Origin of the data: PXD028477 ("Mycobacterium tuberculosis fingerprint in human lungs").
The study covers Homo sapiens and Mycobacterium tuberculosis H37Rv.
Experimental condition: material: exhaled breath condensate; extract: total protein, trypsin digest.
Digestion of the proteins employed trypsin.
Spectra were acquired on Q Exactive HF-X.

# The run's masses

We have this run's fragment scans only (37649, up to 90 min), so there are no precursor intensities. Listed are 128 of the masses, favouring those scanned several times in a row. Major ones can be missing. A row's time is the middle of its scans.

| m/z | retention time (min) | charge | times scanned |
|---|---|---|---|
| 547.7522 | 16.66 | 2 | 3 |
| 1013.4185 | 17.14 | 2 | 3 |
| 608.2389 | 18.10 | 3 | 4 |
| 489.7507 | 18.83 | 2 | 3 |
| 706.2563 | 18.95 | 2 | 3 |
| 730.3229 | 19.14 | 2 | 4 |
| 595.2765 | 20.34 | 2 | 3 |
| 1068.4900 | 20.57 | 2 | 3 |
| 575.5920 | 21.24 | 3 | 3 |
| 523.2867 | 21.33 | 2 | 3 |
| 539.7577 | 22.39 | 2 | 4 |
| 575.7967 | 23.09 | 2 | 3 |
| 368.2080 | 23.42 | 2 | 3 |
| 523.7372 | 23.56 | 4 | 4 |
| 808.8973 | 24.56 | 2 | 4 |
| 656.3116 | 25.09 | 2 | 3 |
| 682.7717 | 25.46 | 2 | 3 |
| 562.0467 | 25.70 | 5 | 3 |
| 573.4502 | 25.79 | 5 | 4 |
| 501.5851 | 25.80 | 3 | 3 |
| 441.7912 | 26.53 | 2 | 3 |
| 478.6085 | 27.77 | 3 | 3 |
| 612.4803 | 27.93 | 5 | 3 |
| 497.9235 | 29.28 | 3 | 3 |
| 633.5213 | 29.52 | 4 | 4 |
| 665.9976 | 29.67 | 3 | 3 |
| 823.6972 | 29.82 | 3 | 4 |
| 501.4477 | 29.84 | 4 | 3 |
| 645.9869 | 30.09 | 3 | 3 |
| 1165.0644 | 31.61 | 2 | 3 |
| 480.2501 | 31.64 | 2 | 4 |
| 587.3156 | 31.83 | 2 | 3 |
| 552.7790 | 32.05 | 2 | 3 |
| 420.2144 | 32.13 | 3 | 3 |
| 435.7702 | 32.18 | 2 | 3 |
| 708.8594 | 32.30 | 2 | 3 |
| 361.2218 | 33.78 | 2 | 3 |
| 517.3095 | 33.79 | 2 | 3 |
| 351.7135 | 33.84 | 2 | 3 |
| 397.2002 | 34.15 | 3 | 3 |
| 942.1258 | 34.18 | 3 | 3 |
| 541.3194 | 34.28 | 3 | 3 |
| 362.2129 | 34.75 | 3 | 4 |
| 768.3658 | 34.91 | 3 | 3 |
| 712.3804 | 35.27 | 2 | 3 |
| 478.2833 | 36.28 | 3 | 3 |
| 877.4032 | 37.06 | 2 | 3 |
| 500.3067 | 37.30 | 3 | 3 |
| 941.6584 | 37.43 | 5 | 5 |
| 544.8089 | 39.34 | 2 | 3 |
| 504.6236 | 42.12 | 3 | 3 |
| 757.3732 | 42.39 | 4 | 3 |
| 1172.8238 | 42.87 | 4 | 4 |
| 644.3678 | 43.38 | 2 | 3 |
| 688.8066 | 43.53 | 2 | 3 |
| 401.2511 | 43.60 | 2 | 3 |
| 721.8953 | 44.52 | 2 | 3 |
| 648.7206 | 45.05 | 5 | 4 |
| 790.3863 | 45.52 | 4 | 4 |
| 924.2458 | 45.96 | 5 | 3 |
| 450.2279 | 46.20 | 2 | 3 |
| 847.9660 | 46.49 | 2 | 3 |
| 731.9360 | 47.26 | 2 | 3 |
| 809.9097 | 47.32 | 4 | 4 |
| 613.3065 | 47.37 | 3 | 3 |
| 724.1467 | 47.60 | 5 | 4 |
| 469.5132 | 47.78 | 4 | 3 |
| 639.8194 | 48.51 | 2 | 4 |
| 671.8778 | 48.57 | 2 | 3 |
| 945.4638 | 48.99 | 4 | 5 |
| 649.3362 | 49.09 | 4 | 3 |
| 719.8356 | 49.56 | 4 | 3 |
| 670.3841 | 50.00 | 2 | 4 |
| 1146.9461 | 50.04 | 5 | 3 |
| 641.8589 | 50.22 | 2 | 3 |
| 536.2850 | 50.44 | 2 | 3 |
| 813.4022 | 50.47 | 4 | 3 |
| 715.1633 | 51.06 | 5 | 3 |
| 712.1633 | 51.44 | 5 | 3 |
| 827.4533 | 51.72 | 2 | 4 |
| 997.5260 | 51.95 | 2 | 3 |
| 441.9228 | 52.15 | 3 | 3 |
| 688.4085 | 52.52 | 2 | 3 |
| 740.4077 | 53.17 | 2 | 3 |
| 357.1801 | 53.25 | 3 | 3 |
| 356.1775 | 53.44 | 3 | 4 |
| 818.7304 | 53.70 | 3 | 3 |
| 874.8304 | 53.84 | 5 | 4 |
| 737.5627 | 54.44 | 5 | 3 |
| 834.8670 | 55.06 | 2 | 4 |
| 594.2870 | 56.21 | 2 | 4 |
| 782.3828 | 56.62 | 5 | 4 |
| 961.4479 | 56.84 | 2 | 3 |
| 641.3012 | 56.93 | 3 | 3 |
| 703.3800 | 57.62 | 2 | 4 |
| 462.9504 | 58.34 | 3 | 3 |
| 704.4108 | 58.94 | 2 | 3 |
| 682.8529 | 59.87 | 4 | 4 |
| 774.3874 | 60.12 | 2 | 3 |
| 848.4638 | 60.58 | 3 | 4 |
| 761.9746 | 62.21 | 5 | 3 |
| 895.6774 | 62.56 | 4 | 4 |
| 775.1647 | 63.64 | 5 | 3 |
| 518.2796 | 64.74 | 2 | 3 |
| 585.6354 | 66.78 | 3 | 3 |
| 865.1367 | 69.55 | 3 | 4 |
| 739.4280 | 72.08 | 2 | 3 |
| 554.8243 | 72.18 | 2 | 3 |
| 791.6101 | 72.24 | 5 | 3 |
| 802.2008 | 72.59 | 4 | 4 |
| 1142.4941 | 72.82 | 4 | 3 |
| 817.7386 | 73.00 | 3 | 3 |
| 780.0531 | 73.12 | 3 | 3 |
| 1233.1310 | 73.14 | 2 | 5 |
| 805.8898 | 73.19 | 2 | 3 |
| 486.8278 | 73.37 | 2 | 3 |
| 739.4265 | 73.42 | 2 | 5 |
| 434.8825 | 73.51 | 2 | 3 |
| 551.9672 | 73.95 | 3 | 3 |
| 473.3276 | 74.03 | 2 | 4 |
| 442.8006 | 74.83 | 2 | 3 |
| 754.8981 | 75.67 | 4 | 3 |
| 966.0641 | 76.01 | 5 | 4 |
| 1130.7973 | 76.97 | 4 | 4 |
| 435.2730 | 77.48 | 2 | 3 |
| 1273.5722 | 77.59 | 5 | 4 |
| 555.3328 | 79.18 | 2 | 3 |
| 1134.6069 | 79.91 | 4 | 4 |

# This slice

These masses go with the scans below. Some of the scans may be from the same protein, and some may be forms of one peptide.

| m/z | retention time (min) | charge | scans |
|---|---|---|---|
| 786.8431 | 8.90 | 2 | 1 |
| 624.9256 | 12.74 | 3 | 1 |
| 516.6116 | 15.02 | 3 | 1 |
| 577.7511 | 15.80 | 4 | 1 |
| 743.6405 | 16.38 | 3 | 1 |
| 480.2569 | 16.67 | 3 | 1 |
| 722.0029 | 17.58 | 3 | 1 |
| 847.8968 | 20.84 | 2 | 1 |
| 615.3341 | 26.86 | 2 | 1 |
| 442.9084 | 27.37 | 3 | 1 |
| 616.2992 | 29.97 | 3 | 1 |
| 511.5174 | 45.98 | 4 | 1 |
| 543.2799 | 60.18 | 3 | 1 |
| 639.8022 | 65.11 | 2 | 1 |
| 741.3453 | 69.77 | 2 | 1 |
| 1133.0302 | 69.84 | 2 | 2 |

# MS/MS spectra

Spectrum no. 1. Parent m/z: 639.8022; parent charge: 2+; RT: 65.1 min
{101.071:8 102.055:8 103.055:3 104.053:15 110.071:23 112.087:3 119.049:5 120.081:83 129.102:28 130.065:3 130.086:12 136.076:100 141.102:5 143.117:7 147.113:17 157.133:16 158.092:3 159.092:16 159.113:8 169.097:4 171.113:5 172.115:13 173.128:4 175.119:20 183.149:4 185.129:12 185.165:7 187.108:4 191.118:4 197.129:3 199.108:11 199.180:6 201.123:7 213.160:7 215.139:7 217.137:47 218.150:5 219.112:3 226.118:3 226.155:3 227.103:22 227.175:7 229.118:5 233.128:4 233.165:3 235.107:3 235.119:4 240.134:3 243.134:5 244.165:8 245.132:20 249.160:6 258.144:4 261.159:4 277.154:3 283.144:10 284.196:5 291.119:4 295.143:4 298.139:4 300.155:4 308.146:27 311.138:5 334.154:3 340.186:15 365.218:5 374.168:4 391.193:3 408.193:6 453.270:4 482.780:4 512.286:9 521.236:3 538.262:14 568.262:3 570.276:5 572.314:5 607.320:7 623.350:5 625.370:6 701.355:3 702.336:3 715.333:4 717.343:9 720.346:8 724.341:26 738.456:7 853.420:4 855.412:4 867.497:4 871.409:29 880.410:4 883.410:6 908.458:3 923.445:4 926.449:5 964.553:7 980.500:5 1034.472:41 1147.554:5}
Peak labels:
102.055 → imm. E
104.053 → imm. M
112.087 → imm. R-NH3
120.081 → imm. F
136.076 → imm. Y
158.092 → y(1)-NH3
159.092 → imm. W
175.119 → y(1)
217.137 → a(2)
235.107 → internal FS
245.132 → b(2)
249.160 → internal LY-CO
277.154 → internal LY
283.144 → internal YF-CO
311.138 → internal YF
334.154 → internal FW
374.168 → y(3)-NH3
391.193 → y(3)
408.193 → b(3)
521.236 → y(4)-NH3
538.262 → y(4)
724.341 → y(5)
871.409 → y(6)
1034.472 → y(7)
1147.554 → y(8)
Candidates, best first:
1. MLYFWFSER (0.99)
Protein: Cholesteryl ester transfer protein (CETP, P11597)

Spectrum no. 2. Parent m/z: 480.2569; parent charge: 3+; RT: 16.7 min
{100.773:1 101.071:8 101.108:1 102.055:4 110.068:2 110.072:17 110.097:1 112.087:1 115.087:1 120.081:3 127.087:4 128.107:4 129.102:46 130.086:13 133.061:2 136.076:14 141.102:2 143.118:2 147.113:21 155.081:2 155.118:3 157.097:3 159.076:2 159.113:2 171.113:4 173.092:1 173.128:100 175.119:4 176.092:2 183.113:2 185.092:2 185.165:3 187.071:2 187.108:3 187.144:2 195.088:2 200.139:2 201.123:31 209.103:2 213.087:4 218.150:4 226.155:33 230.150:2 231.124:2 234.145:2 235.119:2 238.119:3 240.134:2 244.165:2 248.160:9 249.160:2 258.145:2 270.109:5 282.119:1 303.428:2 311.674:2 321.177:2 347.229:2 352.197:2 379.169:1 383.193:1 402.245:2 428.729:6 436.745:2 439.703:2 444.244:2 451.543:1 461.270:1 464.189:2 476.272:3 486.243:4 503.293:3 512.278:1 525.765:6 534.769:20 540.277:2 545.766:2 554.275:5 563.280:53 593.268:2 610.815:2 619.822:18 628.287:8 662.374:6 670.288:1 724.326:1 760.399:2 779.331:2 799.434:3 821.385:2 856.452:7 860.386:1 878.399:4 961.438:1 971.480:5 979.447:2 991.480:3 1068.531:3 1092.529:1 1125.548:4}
Peak labels:
101.108 → imm. K
102.055 → imm. E
110.072 → imm. H
127.087 → internal GP-CO
129.102 → y(1)-H2O
130.086 → y(1)-NH3
143.118 → internal IG-CO
147.113 → y(1)
155.081 → internal GP
171.113 → internal IG
173.128 → a(2)
183.113 → b(2)-H2O
185.092 → internal PD-CO
195.088 → internal GH
201.123 → b(2)
213.087 → internal PD
230.150 → y(2)-H2O
248.160 → y(2)
270.109 → internal GPD
347.229 → y(3)
383.193 → internal IGPD
428.729 → y(7)++
476.272 → y(4)
486.243 → y(8)++
525.765 → y(9)-H2O++
534.769 → y(9)++
554.275 → y(10)-H2O++
563.280 → y(10)++
593.268 → internal PDGHK[+58.0055]
610.815 → y(11)-H2O++
619.822 → y(11)++
662.374 → y(5)
799.434 → y(6)
856.452 → y(7)
971.480 → y(8)
1068.531 → y(9)
1092.529 → b(10)
1125.548 → y(10)
Candidates, best first:
1. TVIGPDGHK[+58.0055]EVTK (0.75)
2. something else (0.25)
Protein: Fibrinogen alpha chain (FGA, P02671), if the peptide is right

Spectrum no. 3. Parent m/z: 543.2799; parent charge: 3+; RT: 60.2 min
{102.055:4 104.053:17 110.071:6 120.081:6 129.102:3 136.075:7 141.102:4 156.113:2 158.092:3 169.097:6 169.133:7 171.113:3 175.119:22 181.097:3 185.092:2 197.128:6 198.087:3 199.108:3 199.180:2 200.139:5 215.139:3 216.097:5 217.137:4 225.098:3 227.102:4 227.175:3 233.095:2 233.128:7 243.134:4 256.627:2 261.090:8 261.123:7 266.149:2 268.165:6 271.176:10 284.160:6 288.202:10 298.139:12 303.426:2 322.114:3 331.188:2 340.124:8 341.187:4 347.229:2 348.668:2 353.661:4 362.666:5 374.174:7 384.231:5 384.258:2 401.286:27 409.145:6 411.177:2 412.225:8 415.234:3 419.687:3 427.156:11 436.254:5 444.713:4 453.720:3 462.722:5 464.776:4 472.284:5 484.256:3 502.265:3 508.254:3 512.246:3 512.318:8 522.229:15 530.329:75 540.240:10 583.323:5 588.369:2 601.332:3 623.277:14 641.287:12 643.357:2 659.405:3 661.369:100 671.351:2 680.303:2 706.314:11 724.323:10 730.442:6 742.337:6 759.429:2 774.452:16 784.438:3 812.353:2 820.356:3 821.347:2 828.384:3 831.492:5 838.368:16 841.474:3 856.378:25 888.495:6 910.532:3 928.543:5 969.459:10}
Peak labels: no assignments
Candidates, best first: unassigned

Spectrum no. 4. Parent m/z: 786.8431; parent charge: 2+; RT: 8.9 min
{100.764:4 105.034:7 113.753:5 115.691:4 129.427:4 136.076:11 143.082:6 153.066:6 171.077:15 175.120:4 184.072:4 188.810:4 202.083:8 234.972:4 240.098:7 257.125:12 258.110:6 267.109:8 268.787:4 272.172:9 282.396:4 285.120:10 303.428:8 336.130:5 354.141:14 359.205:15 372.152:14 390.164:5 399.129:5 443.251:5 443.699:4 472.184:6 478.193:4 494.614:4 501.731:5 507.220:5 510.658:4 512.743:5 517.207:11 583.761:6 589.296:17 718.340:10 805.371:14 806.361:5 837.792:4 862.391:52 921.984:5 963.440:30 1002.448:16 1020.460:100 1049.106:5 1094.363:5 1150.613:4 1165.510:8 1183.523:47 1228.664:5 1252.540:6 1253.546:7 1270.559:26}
Peak labels:
136.076 → imm. Y
175.120 → y(1)
184.072 → b(3)-H2O
202.083 → b(3)
272.172 → y(2)
285.120 → b(4)-H2O
359.205 → y(3)
372.152 → b(5)-H2O
390.164 → b(5)
501.731 → y(10)-H2O++
589.296 → y(5)
718.340 → y(6)
805.371 → y(7)
862.391 → y(8)
963.440 → y(9)
1002.448 → y(10)-H2O
1020.460 → y(10)
1165.510 → y(11)-H2O
1183.523 → y(11)
1252.540 → y(12)-H2O
1253.546 → y(12)-H2O isotope
1270.559 → y(12)
Candidates, best first:
1. GGSTSYGTGSETESPR (0.99)
Protein: Fibrinogen alpha chain (FGA, P02671)

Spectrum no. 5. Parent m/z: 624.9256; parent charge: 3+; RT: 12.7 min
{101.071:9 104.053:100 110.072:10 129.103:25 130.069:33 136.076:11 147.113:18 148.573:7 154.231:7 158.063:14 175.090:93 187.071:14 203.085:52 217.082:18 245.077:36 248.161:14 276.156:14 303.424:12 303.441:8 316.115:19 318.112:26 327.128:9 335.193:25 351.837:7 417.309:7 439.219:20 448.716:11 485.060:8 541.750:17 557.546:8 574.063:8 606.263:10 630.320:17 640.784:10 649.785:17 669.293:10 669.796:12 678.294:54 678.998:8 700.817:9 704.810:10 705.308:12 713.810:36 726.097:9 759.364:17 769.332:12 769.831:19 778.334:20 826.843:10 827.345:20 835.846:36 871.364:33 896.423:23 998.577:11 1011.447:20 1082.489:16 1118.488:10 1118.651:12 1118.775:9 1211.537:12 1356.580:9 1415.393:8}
Peak labels:
104.053 → imm. M
110.072 → imm. H
129.103 → y(1)-H2O
147.113 → y(1)
175.090 → a(2)
187.071 → internal AD
203.085 → b(2)
217.082 → internal SE
245.077 → internal DE
248.161 → y(2)
316.115 → internal ADE
318.112 → b(3)
335.193 → y(3)
448.716 → y(8)++
541.750 → y(10)++
606.263 → y(11)++
630.320 → y(6)
640.784 → y(12)-H2O++
649.785 → y(12)++
669.293 → y(13)-H2O++
669.796 → y(13)-H2O++ isotope
678.294 → y(13)++
704.810 → y(14)-H2O++
705.308 → y(14)-NH3++
713.810 → y(14)++
759.364 → y(7)
769.332 → y(15)-H2O++
769.831 → y(15)-NH3++
778.334 → y(15)++
826.843 → y(16)-H2O++
827.345 → y(16)-NH3++
835.846 → y(16)++
871.364 → y(17)++
896.423 → y(8)
1011.447 → y(9)
1082.489 → y(10)
1211.537 → y(11)
Candidates, best first:
1. MADEAGSEADHEGTHSTK (0.99)
Protein: Fibrinogen alpha chain (FGA, P02671)

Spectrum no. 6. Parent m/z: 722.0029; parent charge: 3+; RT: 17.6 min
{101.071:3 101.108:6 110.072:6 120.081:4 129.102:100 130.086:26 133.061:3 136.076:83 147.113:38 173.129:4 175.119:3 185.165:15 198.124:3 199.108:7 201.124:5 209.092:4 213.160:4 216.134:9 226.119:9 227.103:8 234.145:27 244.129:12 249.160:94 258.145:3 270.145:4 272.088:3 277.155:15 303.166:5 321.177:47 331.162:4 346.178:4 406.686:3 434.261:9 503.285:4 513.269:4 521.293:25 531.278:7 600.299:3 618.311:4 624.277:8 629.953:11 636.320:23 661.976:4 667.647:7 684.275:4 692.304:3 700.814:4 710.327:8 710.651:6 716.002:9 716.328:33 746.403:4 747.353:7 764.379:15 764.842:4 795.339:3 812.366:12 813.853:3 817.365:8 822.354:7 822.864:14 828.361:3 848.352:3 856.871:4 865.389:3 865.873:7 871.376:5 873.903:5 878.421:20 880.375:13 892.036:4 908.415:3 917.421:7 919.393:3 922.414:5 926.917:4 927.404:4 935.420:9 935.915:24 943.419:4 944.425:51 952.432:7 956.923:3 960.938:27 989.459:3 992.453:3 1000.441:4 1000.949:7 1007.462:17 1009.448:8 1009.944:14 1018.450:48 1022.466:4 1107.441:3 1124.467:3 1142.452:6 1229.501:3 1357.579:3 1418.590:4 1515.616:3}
Peak labels:
101.071 → imm. Q
101.108 → imm. K
110.072 → imm. H
129.102 → y(1)-H2O
130.086 → y(1)-NH3
147.113 → y(1)
216.134 → y(2)-H2O
234.145 → y(2)
303.166 → y(3)-H2O
321.177 → y(3)
434.261 → y(4)
503.285 → y(5)-H2O
513.269 → b(5)-H2O
521.293 → y(5)
531.278 → b(5)
618.311 → y(6)-H2O
636.320 → y(6)
692.304 → b(12)-NH3++
700.814 → b(12)++
716.002 → precursor-H2O+++
716.328 → precursor-NH3+++
747.353 → y(7)-NH3
764.379 → y(7)
764.842 → b(13)++
813.853 → b(14)-NH3++
817.365 → y(14)++
822.354 → b(14)++
856.871 → b(15)-H2O++
865.873 → b(15)++
922.414 → b(16)++
956.923 → b(17)-H2O++
1000.441 → b(18)-H2O++
1000.949 → b(18)-H2O++ isotope
1007.462 → b(9)-H2O
1009.448 → b(18)++
1009.944 → b(18)++ isotope
Candidates, best first:
1. DTSKVM[+15.9949]N[-17.0265]HIC[+57.0215]SKQDSISSK (0.35)
2. something else (0.65)
Protein: Afamin (AFM, P43652), if the peptide is right

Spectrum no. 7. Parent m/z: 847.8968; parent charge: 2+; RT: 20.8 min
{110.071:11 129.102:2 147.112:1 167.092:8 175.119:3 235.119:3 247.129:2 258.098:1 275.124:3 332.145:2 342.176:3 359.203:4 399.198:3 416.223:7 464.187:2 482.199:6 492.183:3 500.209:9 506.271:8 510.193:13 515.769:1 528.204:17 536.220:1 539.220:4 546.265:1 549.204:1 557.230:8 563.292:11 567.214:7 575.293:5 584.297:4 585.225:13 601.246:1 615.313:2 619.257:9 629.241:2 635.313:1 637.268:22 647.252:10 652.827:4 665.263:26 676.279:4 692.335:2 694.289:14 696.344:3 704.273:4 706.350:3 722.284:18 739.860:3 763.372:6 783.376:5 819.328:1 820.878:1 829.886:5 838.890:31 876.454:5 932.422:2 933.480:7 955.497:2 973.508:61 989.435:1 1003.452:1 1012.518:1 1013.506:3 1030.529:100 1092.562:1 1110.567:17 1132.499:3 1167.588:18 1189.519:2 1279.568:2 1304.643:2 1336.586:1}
Peak labels: no assignments
Candidates, best first: none found

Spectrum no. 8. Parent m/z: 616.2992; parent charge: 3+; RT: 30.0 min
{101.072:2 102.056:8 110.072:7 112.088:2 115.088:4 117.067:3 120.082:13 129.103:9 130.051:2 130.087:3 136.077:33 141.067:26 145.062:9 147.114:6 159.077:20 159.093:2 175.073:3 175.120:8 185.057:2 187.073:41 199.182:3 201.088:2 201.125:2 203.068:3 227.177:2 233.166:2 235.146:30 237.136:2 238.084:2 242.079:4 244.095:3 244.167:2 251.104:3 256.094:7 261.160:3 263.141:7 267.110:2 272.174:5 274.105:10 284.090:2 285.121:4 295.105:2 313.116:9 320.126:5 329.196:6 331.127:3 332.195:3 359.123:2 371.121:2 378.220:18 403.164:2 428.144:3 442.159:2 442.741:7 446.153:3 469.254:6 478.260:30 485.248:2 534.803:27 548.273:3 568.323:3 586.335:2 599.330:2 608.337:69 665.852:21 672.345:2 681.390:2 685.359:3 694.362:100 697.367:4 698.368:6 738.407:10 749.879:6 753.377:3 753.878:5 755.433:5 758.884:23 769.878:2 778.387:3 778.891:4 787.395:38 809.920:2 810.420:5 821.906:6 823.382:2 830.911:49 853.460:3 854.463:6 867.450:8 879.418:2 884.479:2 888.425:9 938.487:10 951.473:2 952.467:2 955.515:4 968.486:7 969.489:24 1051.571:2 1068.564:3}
Peak labels:
102.056 → imm. E
112.088 → imm. R-NH3
117.067 → internal SG-CO
120.082 → imm. F
145.062 → internal SG
159.077 → a(2)
175.073 → internal DS-CO
175.120 → y(1)
185.057 → internal DS-H2O
187.073 → b(2)
201.088 → internal AE
203.068 → internal DS
233.166 → internal FL-CO
244.095 → internal GEG
256.094 → b(3)-H2O
261.160 → internal FL
272.174 → y(2)
274.105 → b(3)
313.116 → b(4)-H2O
320.126 → internal GDF
329.196 → y(3)
331.127 → b(4)
359.123 → internal GEGD
378.220 → y(8)++
442.159 → b(5)-H2O
442.741 → y(9)++
469.254 → y(10)-H2O++
478.260 → y(10)++
534.803 → y(11)++
599.330 → y(12)-H2O++
608.337 → y(12)++
665.852 → y(13)++
681.390 → y(7)-NH3
685.359 → y(14)-H2O++
694.362 → y(14)++
738.407 → y(8)-NH3
749.879 → y(15)-H2O++
755.433 → y(8)
758.884 → y(15)++
778.387 → y(16)-H2O++
778.891 → y(16)-H2O++ isotope
787.395 → y(16)++
821.906 → y(17)-H2O++
830.911 → y(17)++
867.450 → y(9)-NH3
879.418 → y(18)-H2O++
884.479 → y(9)
888.425 → y(18)++
938.487 → y(10)-NH3
955.515 → y(10)
1051.571 → y(11)-NH3
Candidates, best first:
1. ADSGEGDFLAEGGGVRGPR (0.99)
Protein: Fibrinogen alpha chain (FGA, P02671)

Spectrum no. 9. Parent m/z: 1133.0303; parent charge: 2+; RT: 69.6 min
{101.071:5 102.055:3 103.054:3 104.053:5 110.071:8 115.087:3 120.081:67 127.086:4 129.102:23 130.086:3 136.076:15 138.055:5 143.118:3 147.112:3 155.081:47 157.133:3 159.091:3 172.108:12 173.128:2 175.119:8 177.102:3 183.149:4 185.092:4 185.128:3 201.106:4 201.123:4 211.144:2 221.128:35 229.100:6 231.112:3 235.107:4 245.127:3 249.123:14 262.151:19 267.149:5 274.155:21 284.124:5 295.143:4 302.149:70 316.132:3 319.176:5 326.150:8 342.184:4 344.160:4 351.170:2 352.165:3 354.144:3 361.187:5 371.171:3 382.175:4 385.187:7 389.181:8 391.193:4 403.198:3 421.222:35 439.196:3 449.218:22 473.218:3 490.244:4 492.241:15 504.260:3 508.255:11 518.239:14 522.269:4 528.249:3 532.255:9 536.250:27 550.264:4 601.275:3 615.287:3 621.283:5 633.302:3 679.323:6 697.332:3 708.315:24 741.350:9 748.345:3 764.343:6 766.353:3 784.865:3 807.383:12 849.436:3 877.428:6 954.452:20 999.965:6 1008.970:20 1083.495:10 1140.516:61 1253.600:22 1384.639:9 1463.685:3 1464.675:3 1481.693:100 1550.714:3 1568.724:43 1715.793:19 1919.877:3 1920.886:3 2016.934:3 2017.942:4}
Peak labels:
102.055 → imm. E
104.053 → imm. M
120.081 → imm. F
127.086 → internal PG-CO
155.081 → internal PG
175.119 → y(1)
185.092 → internal SP
201.106 → internal PM-CO
221.128 → a(2)
229.100 → internal PM
231.112 → b(2)-H2O
235.107 → internal FS
245.127 → y(2)-NH3
249.123 → b(2)
262.151 → y(2)
267.149 → internal FF-CO
295.143 → internal FF
302.149 → internal FPG
316.132 → internal SPM
342.184 → internal PML
352.165 → internal GFF
382.175 → internal FFS
385.187 → b(4)-H2O
391.193 → y(3)
403.198 → b(4)
439.196 → internal GFFS
449.218 → internal FPGF
492.241 → y(4)
522.269 → a(5)
528.249 → internal PMLGE
532.255 → b(5)-H2O
536.250 → internal PGFFS
550.264 → b(5)
621.283 → y(5)
633.302 → internal PGFFSP
679.323 → b(6)-H2O
697.332 → b(6)
708.315 → y(6)
741.350 → y(13)++
766.353 → b(7)-H2O
784.865 → y(14)++
807.383 → y(7)
954.452 → y(8)
999.965 → y(18)-H2O++
1008.970 → y(18)++
1083.495 → y(9)
1140.516 → y(10)
1253.600 → y(11)
1384.639 → y(12)
1463.685 → y(13)-H2O
1464.675 → y(13)-NH3
1481.693 → y(13)
1550.714 → y(14)-H2O
1568.724 → y(14)
1715.793 → y(15)
1919.877 → y(17)
1920.886 → y(17) isotope
2016.934 → y(18)
2017.942 → y(18) isotope
Candidates, best first:
1. TFPGFFSPMLGEFVSETESR (0.99)
Protein: Fibrinogen alpha chain (FGA, P02671)

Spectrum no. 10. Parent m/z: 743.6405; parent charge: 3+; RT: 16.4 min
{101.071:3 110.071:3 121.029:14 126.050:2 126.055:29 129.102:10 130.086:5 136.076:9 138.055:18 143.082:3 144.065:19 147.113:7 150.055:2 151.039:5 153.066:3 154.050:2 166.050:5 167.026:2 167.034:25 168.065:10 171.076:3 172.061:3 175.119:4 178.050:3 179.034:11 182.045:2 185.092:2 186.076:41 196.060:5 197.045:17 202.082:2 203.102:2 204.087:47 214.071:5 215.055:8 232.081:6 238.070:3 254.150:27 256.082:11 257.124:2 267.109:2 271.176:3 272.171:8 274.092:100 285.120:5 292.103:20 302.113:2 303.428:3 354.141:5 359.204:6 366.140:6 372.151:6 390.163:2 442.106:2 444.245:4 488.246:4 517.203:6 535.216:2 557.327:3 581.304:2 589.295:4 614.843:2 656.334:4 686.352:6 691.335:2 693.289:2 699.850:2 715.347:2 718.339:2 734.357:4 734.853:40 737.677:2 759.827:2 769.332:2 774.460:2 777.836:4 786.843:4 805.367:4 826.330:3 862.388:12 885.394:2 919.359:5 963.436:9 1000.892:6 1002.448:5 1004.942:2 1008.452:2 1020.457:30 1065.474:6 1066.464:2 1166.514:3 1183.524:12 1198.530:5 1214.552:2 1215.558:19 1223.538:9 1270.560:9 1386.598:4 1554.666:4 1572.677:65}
Peak labels:
136.076 → imm. Y
138.055 → oxonium HexNAc fragment
144.065 → oxonium HexNAc fragment
168.065 → oxonium HexNAc-2H2O
175.119 → y(1)
185.092 → internal SP
186.076 → oxonium HexNAc-H2O
202.082 → b(3)
204.087 → oxonium HexNAc
272.171 → y(2)
274.092 → oxonium NeuAc-H2O
285.120 → b(4)-H2O
292.103 → oxonium NeuAc
359.204 → y(3)
366.140 → oxonium HexHexNAc
372.151 → b(5)-H2O
390.163 → b(5)
488.246 → y(4)
535.216 → b(6)-H2O
589.295 → y(5)
693.289 → b(8)-H2O
718.339 → y(6)
786.843 → Y0++
805.367 → y(7)
862.388 → y(8)
963.436 → y(9)
1002.448 → y(10)-H2O
1020.457 → y(10)
1183.524 → y(11)
1270.560 → y(12)
1572.677 → Y0
Candidates, best first:
1. GGSTSYGTGSETESPR with O-linked sugar of composition HexNAc1Hex1NeuAc1 (+656.228 Da); the site is not settled (0.90)
Protein: Fibrinogen alpha chain (FGA, P02671)

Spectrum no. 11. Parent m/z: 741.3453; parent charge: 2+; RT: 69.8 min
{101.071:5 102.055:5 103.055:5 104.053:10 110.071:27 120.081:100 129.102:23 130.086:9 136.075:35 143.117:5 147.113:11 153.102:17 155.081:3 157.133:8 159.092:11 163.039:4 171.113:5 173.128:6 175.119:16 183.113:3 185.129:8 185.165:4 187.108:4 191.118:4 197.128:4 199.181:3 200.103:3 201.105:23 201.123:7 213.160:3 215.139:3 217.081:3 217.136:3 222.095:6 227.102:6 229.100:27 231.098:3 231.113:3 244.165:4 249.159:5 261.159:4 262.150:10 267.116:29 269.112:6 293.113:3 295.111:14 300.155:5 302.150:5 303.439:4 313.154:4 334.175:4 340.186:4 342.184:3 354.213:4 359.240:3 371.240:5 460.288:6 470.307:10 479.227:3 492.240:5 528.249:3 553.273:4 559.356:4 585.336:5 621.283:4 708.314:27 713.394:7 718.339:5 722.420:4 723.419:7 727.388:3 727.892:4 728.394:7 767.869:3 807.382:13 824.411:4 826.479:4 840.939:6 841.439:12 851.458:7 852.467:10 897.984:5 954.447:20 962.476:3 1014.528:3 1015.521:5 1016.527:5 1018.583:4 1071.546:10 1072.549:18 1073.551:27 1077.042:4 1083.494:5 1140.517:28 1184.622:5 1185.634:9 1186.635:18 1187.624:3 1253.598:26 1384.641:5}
Compared with scan 9, this peptide measures about 783.37 Da lighter. Recurring here: scan 9's y(5), y(6), y(7), y(8), y(9), y(10), y(11) and y(12).
Peak labels:
102.055 → imm. E
104.053 → imm. M
120.081 → imm. F
175.119 → y(1)
201.105 → a(2)
229.100 → b(2)
262.150 → y(2)
300.155 → internal LGE
302.150 → internal MLG
334.175 → internal FVS
342.184 → b(3)
492.240 → y(4)
528.249 → b(5)
621.283 → y(5)
708.314 → y(6)
807.382 → y(7)
954.447 → y(8)
1083.494 → y(9)
1140.517 → y(10)
1253.598 → y(11)
1384.641 → y(12)
Candidates, best first:
1. PMLGEFVSETESR (0.99)
Protein: Fibrinogen alpha chain (FGA, P02671)

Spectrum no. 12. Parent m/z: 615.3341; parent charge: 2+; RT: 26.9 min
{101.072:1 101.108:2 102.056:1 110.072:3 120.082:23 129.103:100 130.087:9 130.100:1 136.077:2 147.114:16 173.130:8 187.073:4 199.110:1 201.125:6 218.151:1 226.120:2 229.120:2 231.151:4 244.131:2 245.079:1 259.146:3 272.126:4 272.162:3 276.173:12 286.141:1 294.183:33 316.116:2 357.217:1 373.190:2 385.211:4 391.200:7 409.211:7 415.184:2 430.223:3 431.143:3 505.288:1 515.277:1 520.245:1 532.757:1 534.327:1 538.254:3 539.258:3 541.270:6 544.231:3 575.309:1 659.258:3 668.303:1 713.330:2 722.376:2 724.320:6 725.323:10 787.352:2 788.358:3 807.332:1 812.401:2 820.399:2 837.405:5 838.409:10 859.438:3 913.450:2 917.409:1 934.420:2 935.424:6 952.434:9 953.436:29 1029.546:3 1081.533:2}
Peak labels:
101.108 → imm. K
102.056 → imm. E
110.072 → imm. H
120.082 → imm. F
129.103 → y(1)-H2O
130.087 → y(1)-NH3
147.114 → y(1)
173.130 → a(2)
201.125 → b(2)
218.151 → y(2)
272.162 → b(3)
430.223 → y(7)++
515.277 → y(9)++
575.309 → y(5)
722.376 → y(6)
859.438 → y(7)
913.450 → b(8)
1029.546 → y(9)
Candidates, best first:
1. TVAVHFEEVAK (0.99)
Protein: Afamin (AFM, P43652)

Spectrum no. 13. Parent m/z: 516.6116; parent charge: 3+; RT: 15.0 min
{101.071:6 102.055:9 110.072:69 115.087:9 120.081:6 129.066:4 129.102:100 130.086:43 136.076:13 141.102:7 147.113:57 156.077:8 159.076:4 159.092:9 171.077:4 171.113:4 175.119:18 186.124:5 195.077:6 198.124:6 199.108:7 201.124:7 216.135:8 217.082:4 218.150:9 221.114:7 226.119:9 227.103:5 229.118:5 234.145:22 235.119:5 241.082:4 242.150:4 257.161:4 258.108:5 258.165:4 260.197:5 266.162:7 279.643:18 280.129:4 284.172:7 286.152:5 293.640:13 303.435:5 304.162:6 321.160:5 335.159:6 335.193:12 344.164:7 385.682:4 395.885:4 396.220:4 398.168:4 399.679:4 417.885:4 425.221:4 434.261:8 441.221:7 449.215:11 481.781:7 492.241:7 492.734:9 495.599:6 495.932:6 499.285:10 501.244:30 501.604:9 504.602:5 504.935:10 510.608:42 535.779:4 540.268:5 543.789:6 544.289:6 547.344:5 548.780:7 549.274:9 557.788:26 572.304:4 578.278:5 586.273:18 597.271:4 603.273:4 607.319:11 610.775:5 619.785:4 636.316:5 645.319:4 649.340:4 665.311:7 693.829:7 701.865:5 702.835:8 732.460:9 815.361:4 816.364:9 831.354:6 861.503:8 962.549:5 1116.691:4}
Peak labels:
102.055 → imm. E
110.072 → imm. H
129.102 → y(1)-H2O
130.086 → y(1)-NH3
136.076 → imm. Y
147.113 → y(1)
159.092 → y(3)-H2O++
201.124 → internal VT
216.135 → y(2)-H2O
234.145 → y(2)
286.152 → b(2)
293.640 → b(4)++
335.159 → b(5)-H2O++
335.193 → y(3)
344.164 → b(5)++
399.679 → b(6)-H2O++
434.261 → y(4)
449.215 → b(3)
481.781 → y(8)++
492.241 → b(7)-H2O++
492.734 → b(7)-NH3++
501.244 → b(7)++
510.608 → precursor-H2O+++
547.344 → y(5)
548.780 → b(8)-H2O++
549.274 → b(8)-NH3++
557.788 → b(8)++
586.273 → b(4)
607.319 → b(9)++
732.460 → y(6)
816.364 → b(6)
861.503 → y(7)
962.549 → y(8)
Candidates, best first:
1. REYHTEK[+57.0215]LVTSK (0.90)
Protein: Fibrinogen alpha chain (FGA, P02671)

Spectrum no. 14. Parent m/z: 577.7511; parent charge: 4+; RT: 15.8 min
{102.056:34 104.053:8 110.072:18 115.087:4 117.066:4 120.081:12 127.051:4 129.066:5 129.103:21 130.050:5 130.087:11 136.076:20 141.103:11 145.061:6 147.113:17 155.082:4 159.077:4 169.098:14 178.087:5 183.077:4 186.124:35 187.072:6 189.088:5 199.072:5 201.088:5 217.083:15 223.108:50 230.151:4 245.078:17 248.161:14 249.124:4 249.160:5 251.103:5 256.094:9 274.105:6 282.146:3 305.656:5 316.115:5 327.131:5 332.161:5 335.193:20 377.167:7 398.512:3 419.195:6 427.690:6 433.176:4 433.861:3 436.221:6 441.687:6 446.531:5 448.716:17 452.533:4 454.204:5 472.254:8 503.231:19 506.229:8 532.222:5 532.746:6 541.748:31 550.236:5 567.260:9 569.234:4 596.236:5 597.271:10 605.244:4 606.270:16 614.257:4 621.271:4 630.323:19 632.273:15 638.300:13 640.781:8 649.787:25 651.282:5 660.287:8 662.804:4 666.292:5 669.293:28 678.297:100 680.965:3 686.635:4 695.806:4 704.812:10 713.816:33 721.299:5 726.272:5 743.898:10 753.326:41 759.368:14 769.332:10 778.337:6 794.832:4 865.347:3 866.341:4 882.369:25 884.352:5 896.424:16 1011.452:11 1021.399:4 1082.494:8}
Relative to scan 5, the neutral mass is about 435.22 Da heavier. Recurring here: that scan's y(9), y(10), y(10)++, y(11)++, y(12)++, y(13)++, y(14)++ and y(15)++. Shifted by that mass: that scan's b(2) to 638.300 (b(5) here), b(3) to 753.326 (b(6) here).
Peak labels:
102.056 → imm. E
104.053 → imm. M
110.072 → imm. H
117.066 → internal GS-CO
127.051 → internal GS-H2O
129.066 → internal AG
129.103 → y(1)-H2O
130.087 → y(1)-NH3
136.076 → imm. Y
145.061 → internal GS
147.113 → y(1)
159.077 → internal GT
183.077 → internal EA-H2O
187.072 → internal AD
189.088 → internal ST
199.072 → internal SE-H2O
201.088 → internal EA
217.083 → internal SE
223.108 → a(2)
230.151 → y(2)-H2O
245.078 → internal DE
248.161 → y(2)
251.103 → b(2)
256.094 → internal GSE-H2O
274.105 → internal GSE
316.115 → internal ADE
335.193 → y(3)
377.167 → b(6)++
419.195 → b(3)-NH3
433.176 → b(7)-NH3++
436.221 → b(3)
441.687 → b(7)++
448.716 → y(8)++
452.533 → y(13)+++
472.254 → y(4)
503.231 → internal K[+57.0215]MAD
506.229 → y(9)++
532.746 → y(10)-H2O++
541.748 → y(10)++
550.236 → b(4)-NH3
567.260 → b(4)
605.244 → b(11)-NH3++
606.270 → y(11)++
621.271 → b(5)-NH3
630.323 → y(6)
638.300 → b(5)
640.781 → y(12)-H2O++
649.787 → y(12)++
669.293 → y(13)-H2O++
678.297 → y(13)++
686.635 → y(19)+++
704.812 → y(14)-H2O++
713.816 → y(14)++
721.299 → b(20)+++
753.326 → b(6)
759.368 → y(7)
769.332 → y(15)-H2O++
778.337 → y(15)++
865.347 → b(7)-NH3
882.369 → b(7)
896.424 → y(8)
1011.452 → y(9)
1082.494 → y(10)
Candidates, best first:
1. SYK[+57.0215]MADEAGSEADHEGTHSTK (0.70)
2. [+57.0215]-SYKMADEAGSEADHEGTHSTK (0.05)
3. something else (0.25)
Protein: Fibrinogen alpha chain (FGA, P02671), if the peptide is right

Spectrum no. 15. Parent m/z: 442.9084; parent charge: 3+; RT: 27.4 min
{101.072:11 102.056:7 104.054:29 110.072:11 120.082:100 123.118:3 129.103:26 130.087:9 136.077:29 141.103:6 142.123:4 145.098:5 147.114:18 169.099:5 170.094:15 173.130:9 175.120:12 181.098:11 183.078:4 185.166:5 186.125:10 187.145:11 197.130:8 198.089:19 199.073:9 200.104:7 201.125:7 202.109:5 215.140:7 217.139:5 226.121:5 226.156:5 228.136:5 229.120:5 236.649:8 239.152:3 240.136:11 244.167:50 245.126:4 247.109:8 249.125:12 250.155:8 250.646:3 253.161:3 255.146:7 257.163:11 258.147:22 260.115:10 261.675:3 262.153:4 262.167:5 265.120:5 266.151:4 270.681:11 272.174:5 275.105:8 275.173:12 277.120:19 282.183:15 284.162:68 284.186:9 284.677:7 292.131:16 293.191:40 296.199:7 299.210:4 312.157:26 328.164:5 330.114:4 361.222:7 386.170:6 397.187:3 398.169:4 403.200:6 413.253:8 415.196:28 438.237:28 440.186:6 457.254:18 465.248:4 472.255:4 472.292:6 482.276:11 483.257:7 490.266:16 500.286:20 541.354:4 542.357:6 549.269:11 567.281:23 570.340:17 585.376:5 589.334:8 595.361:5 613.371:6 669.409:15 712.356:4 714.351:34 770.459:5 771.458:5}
Peak labels:
101.072 → imm. Q
102.056 → imm. E
120.082 → imm. F
129.103 → y(1)-H2O
130.087 → y(1)-NH3
136.077 → imm. Y
141.103 → b(2)-H2O++
147.114 → y(1)
250.646 → b(4)++
257.163 → y(2)-H2O
258.147 → y(2)-NH3
275.173 → y(2)
282.183 → b(2)-NH3
299.210 → b(2)
413.253 → b(3)
438.237 → y(3)
440.186 → internal FEY
472.292 → a(4)
482.276 → b(4)-H2O
483.257 → b(4)-NH3
500.286 → b(4)
549.269 → y(4)-H2O
567.281 → y(4)
585.376 → a(5)
595.361 → b(5)-H2O
613.371 → b(5)
714.351 → y(5)
Candidates, best first:
1. LK[+57.0215]NSLFEYQK (0.60)
2. [+57.0215]-LKNSLFEYQK (0.15)
3. something else (0.25)
Protein: Fibrinogen alpha chain (FGA, P02671), if the peptide is right

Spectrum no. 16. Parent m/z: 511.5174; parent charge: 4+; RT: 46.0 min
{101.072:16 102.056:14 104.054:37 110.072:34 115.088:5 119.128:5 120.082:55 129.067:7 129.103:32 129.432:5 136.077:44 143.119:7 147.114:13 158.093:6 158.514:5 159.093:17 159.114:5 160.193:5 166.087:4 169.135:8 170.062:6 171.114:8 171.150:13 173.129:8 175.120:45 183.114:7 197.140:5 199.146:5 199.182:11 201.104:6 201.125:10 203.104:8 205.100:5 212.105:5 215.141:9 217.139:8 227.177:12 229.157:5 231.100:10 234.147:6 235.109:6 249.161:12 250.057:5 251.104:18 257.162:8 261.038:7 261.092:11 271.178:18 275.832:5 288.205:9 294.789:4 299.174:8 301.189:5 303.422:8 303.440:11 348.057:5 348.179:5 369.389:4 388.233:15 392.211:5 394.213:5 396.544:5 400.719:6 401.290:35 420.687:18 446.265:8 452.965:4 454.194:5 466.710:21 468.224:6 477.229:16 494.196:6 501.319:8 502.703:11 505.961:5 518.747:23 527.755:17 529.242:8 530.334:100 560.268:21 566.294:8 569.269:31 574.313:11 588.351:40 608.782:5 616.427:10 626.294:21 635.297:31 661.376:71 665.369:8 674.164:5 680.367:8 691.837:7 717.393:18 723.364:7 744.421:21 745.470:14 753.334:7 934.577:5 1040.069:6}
Peak labels:
102.056 → imm. E
104.054 → imm. M
110.072 → imm. H
158.093 → y(1)-NH3
173.129 → internal SL-CO
175.120 → y(1)
183.114 → internal SL-H2O
199.182 → internal IL-CO
201.125 → internal SL
203.104 → internal TT
215.141 → internal LT
227.177 → internal IL
261.092 → internal ME
271.178 → y(2)-NH3
288.205 → y(2)
401.290 → y(3)
420.687 → b(7)++
468.224 → b(8)-H2O++
477.229 → b(8)++
518.747 → b(9)-H2O++
527.755 → b(9)++
529.242 → b(4)
530.334 → y(4)
569.269 → b(10)-H2O++
626.294 → b(11)-H2O++
635.297 → b(11)++
661.376 → y(5)
691.837 → b(12)++
753.334 → b(6)
Candidates, best first:
1. NNK[+57.0215]DSHSLTTNIMEILR (0.35)
2. [+57.0215]-NNKDSHSLTTNIMEILR (0.30)
3. NNKDSH[+57.0215]SLTTNIMEILR (0.05)
4. something else (0.30)
Protein: Fibrinogen alpha chain (FGA, P02671), if the peptide is right

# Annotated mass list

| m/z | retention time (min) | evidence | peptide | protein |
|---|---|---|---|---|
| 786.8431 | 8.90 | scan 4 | GGSTSYGTGSETESPR | FGA |
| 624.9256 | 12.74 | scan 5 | MADEAGSEADHEGTHSTK | FGA |
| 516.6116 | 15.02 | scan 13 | REYHTEK[+57.0215]LVTSK | FGA |
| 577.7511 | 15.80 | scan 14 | SYK[+57.0215]MADEAGSEADHEGTHSTK (uncertain) | FGA, if the peptide is right |
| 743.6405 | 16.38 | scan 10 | GGSTSYGTGSETESPR + O-linked sugar of composition HexNAc1Hex1NeuAc1 (+656.228 Da) (site open) | FGA |
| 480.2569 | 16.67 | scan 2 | TVIGPDGHK[+58.0055]EVTK (uncertain) | FGA, if the peptide is right |
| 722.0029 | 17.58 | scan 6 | DTSKVM[+15.9949]N[-17.0265]HIC[+57.0215]SKQDSISSK (only a guess) | AFM, if the peptide is right |
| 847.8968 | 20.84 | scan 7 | unknown | - |
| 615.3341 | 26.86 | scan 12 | TVAVHFEEVAK | AFM |
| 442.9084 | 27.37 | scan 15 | LK[+57.0215]NSLFEYQK (uncertain) | FGA, if the peptide is right |
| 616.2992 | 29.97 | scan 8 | ADSGEGDFLAEGGGVRGPR | FGA |
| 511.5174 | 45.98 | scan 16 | NNK[+57.0215]DSHSLTTNIMEILR (only a guess) | FGA, if the peptide is right |
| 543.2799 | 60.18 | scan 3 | unknown | - |
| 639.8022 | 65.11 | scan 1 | MLYFWFSER | CETP |
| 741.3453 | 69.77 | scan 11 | PMLGEFVSETESR | FGA |
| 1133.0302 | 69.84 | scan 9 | TFPGFFSPMLGEFVSETESR | FGA |

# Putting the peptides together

- Scans 4, 5, 8, 9, 10, 11 and 13: 6 peptides of Fibrinogen alpha chain (FGA, P02671). These scans cover residues 20-38, 272-287, 426-437, 528-547 and 603-620 of its 866 residues. Scans 2, 14, 15 and 16 may belong here too.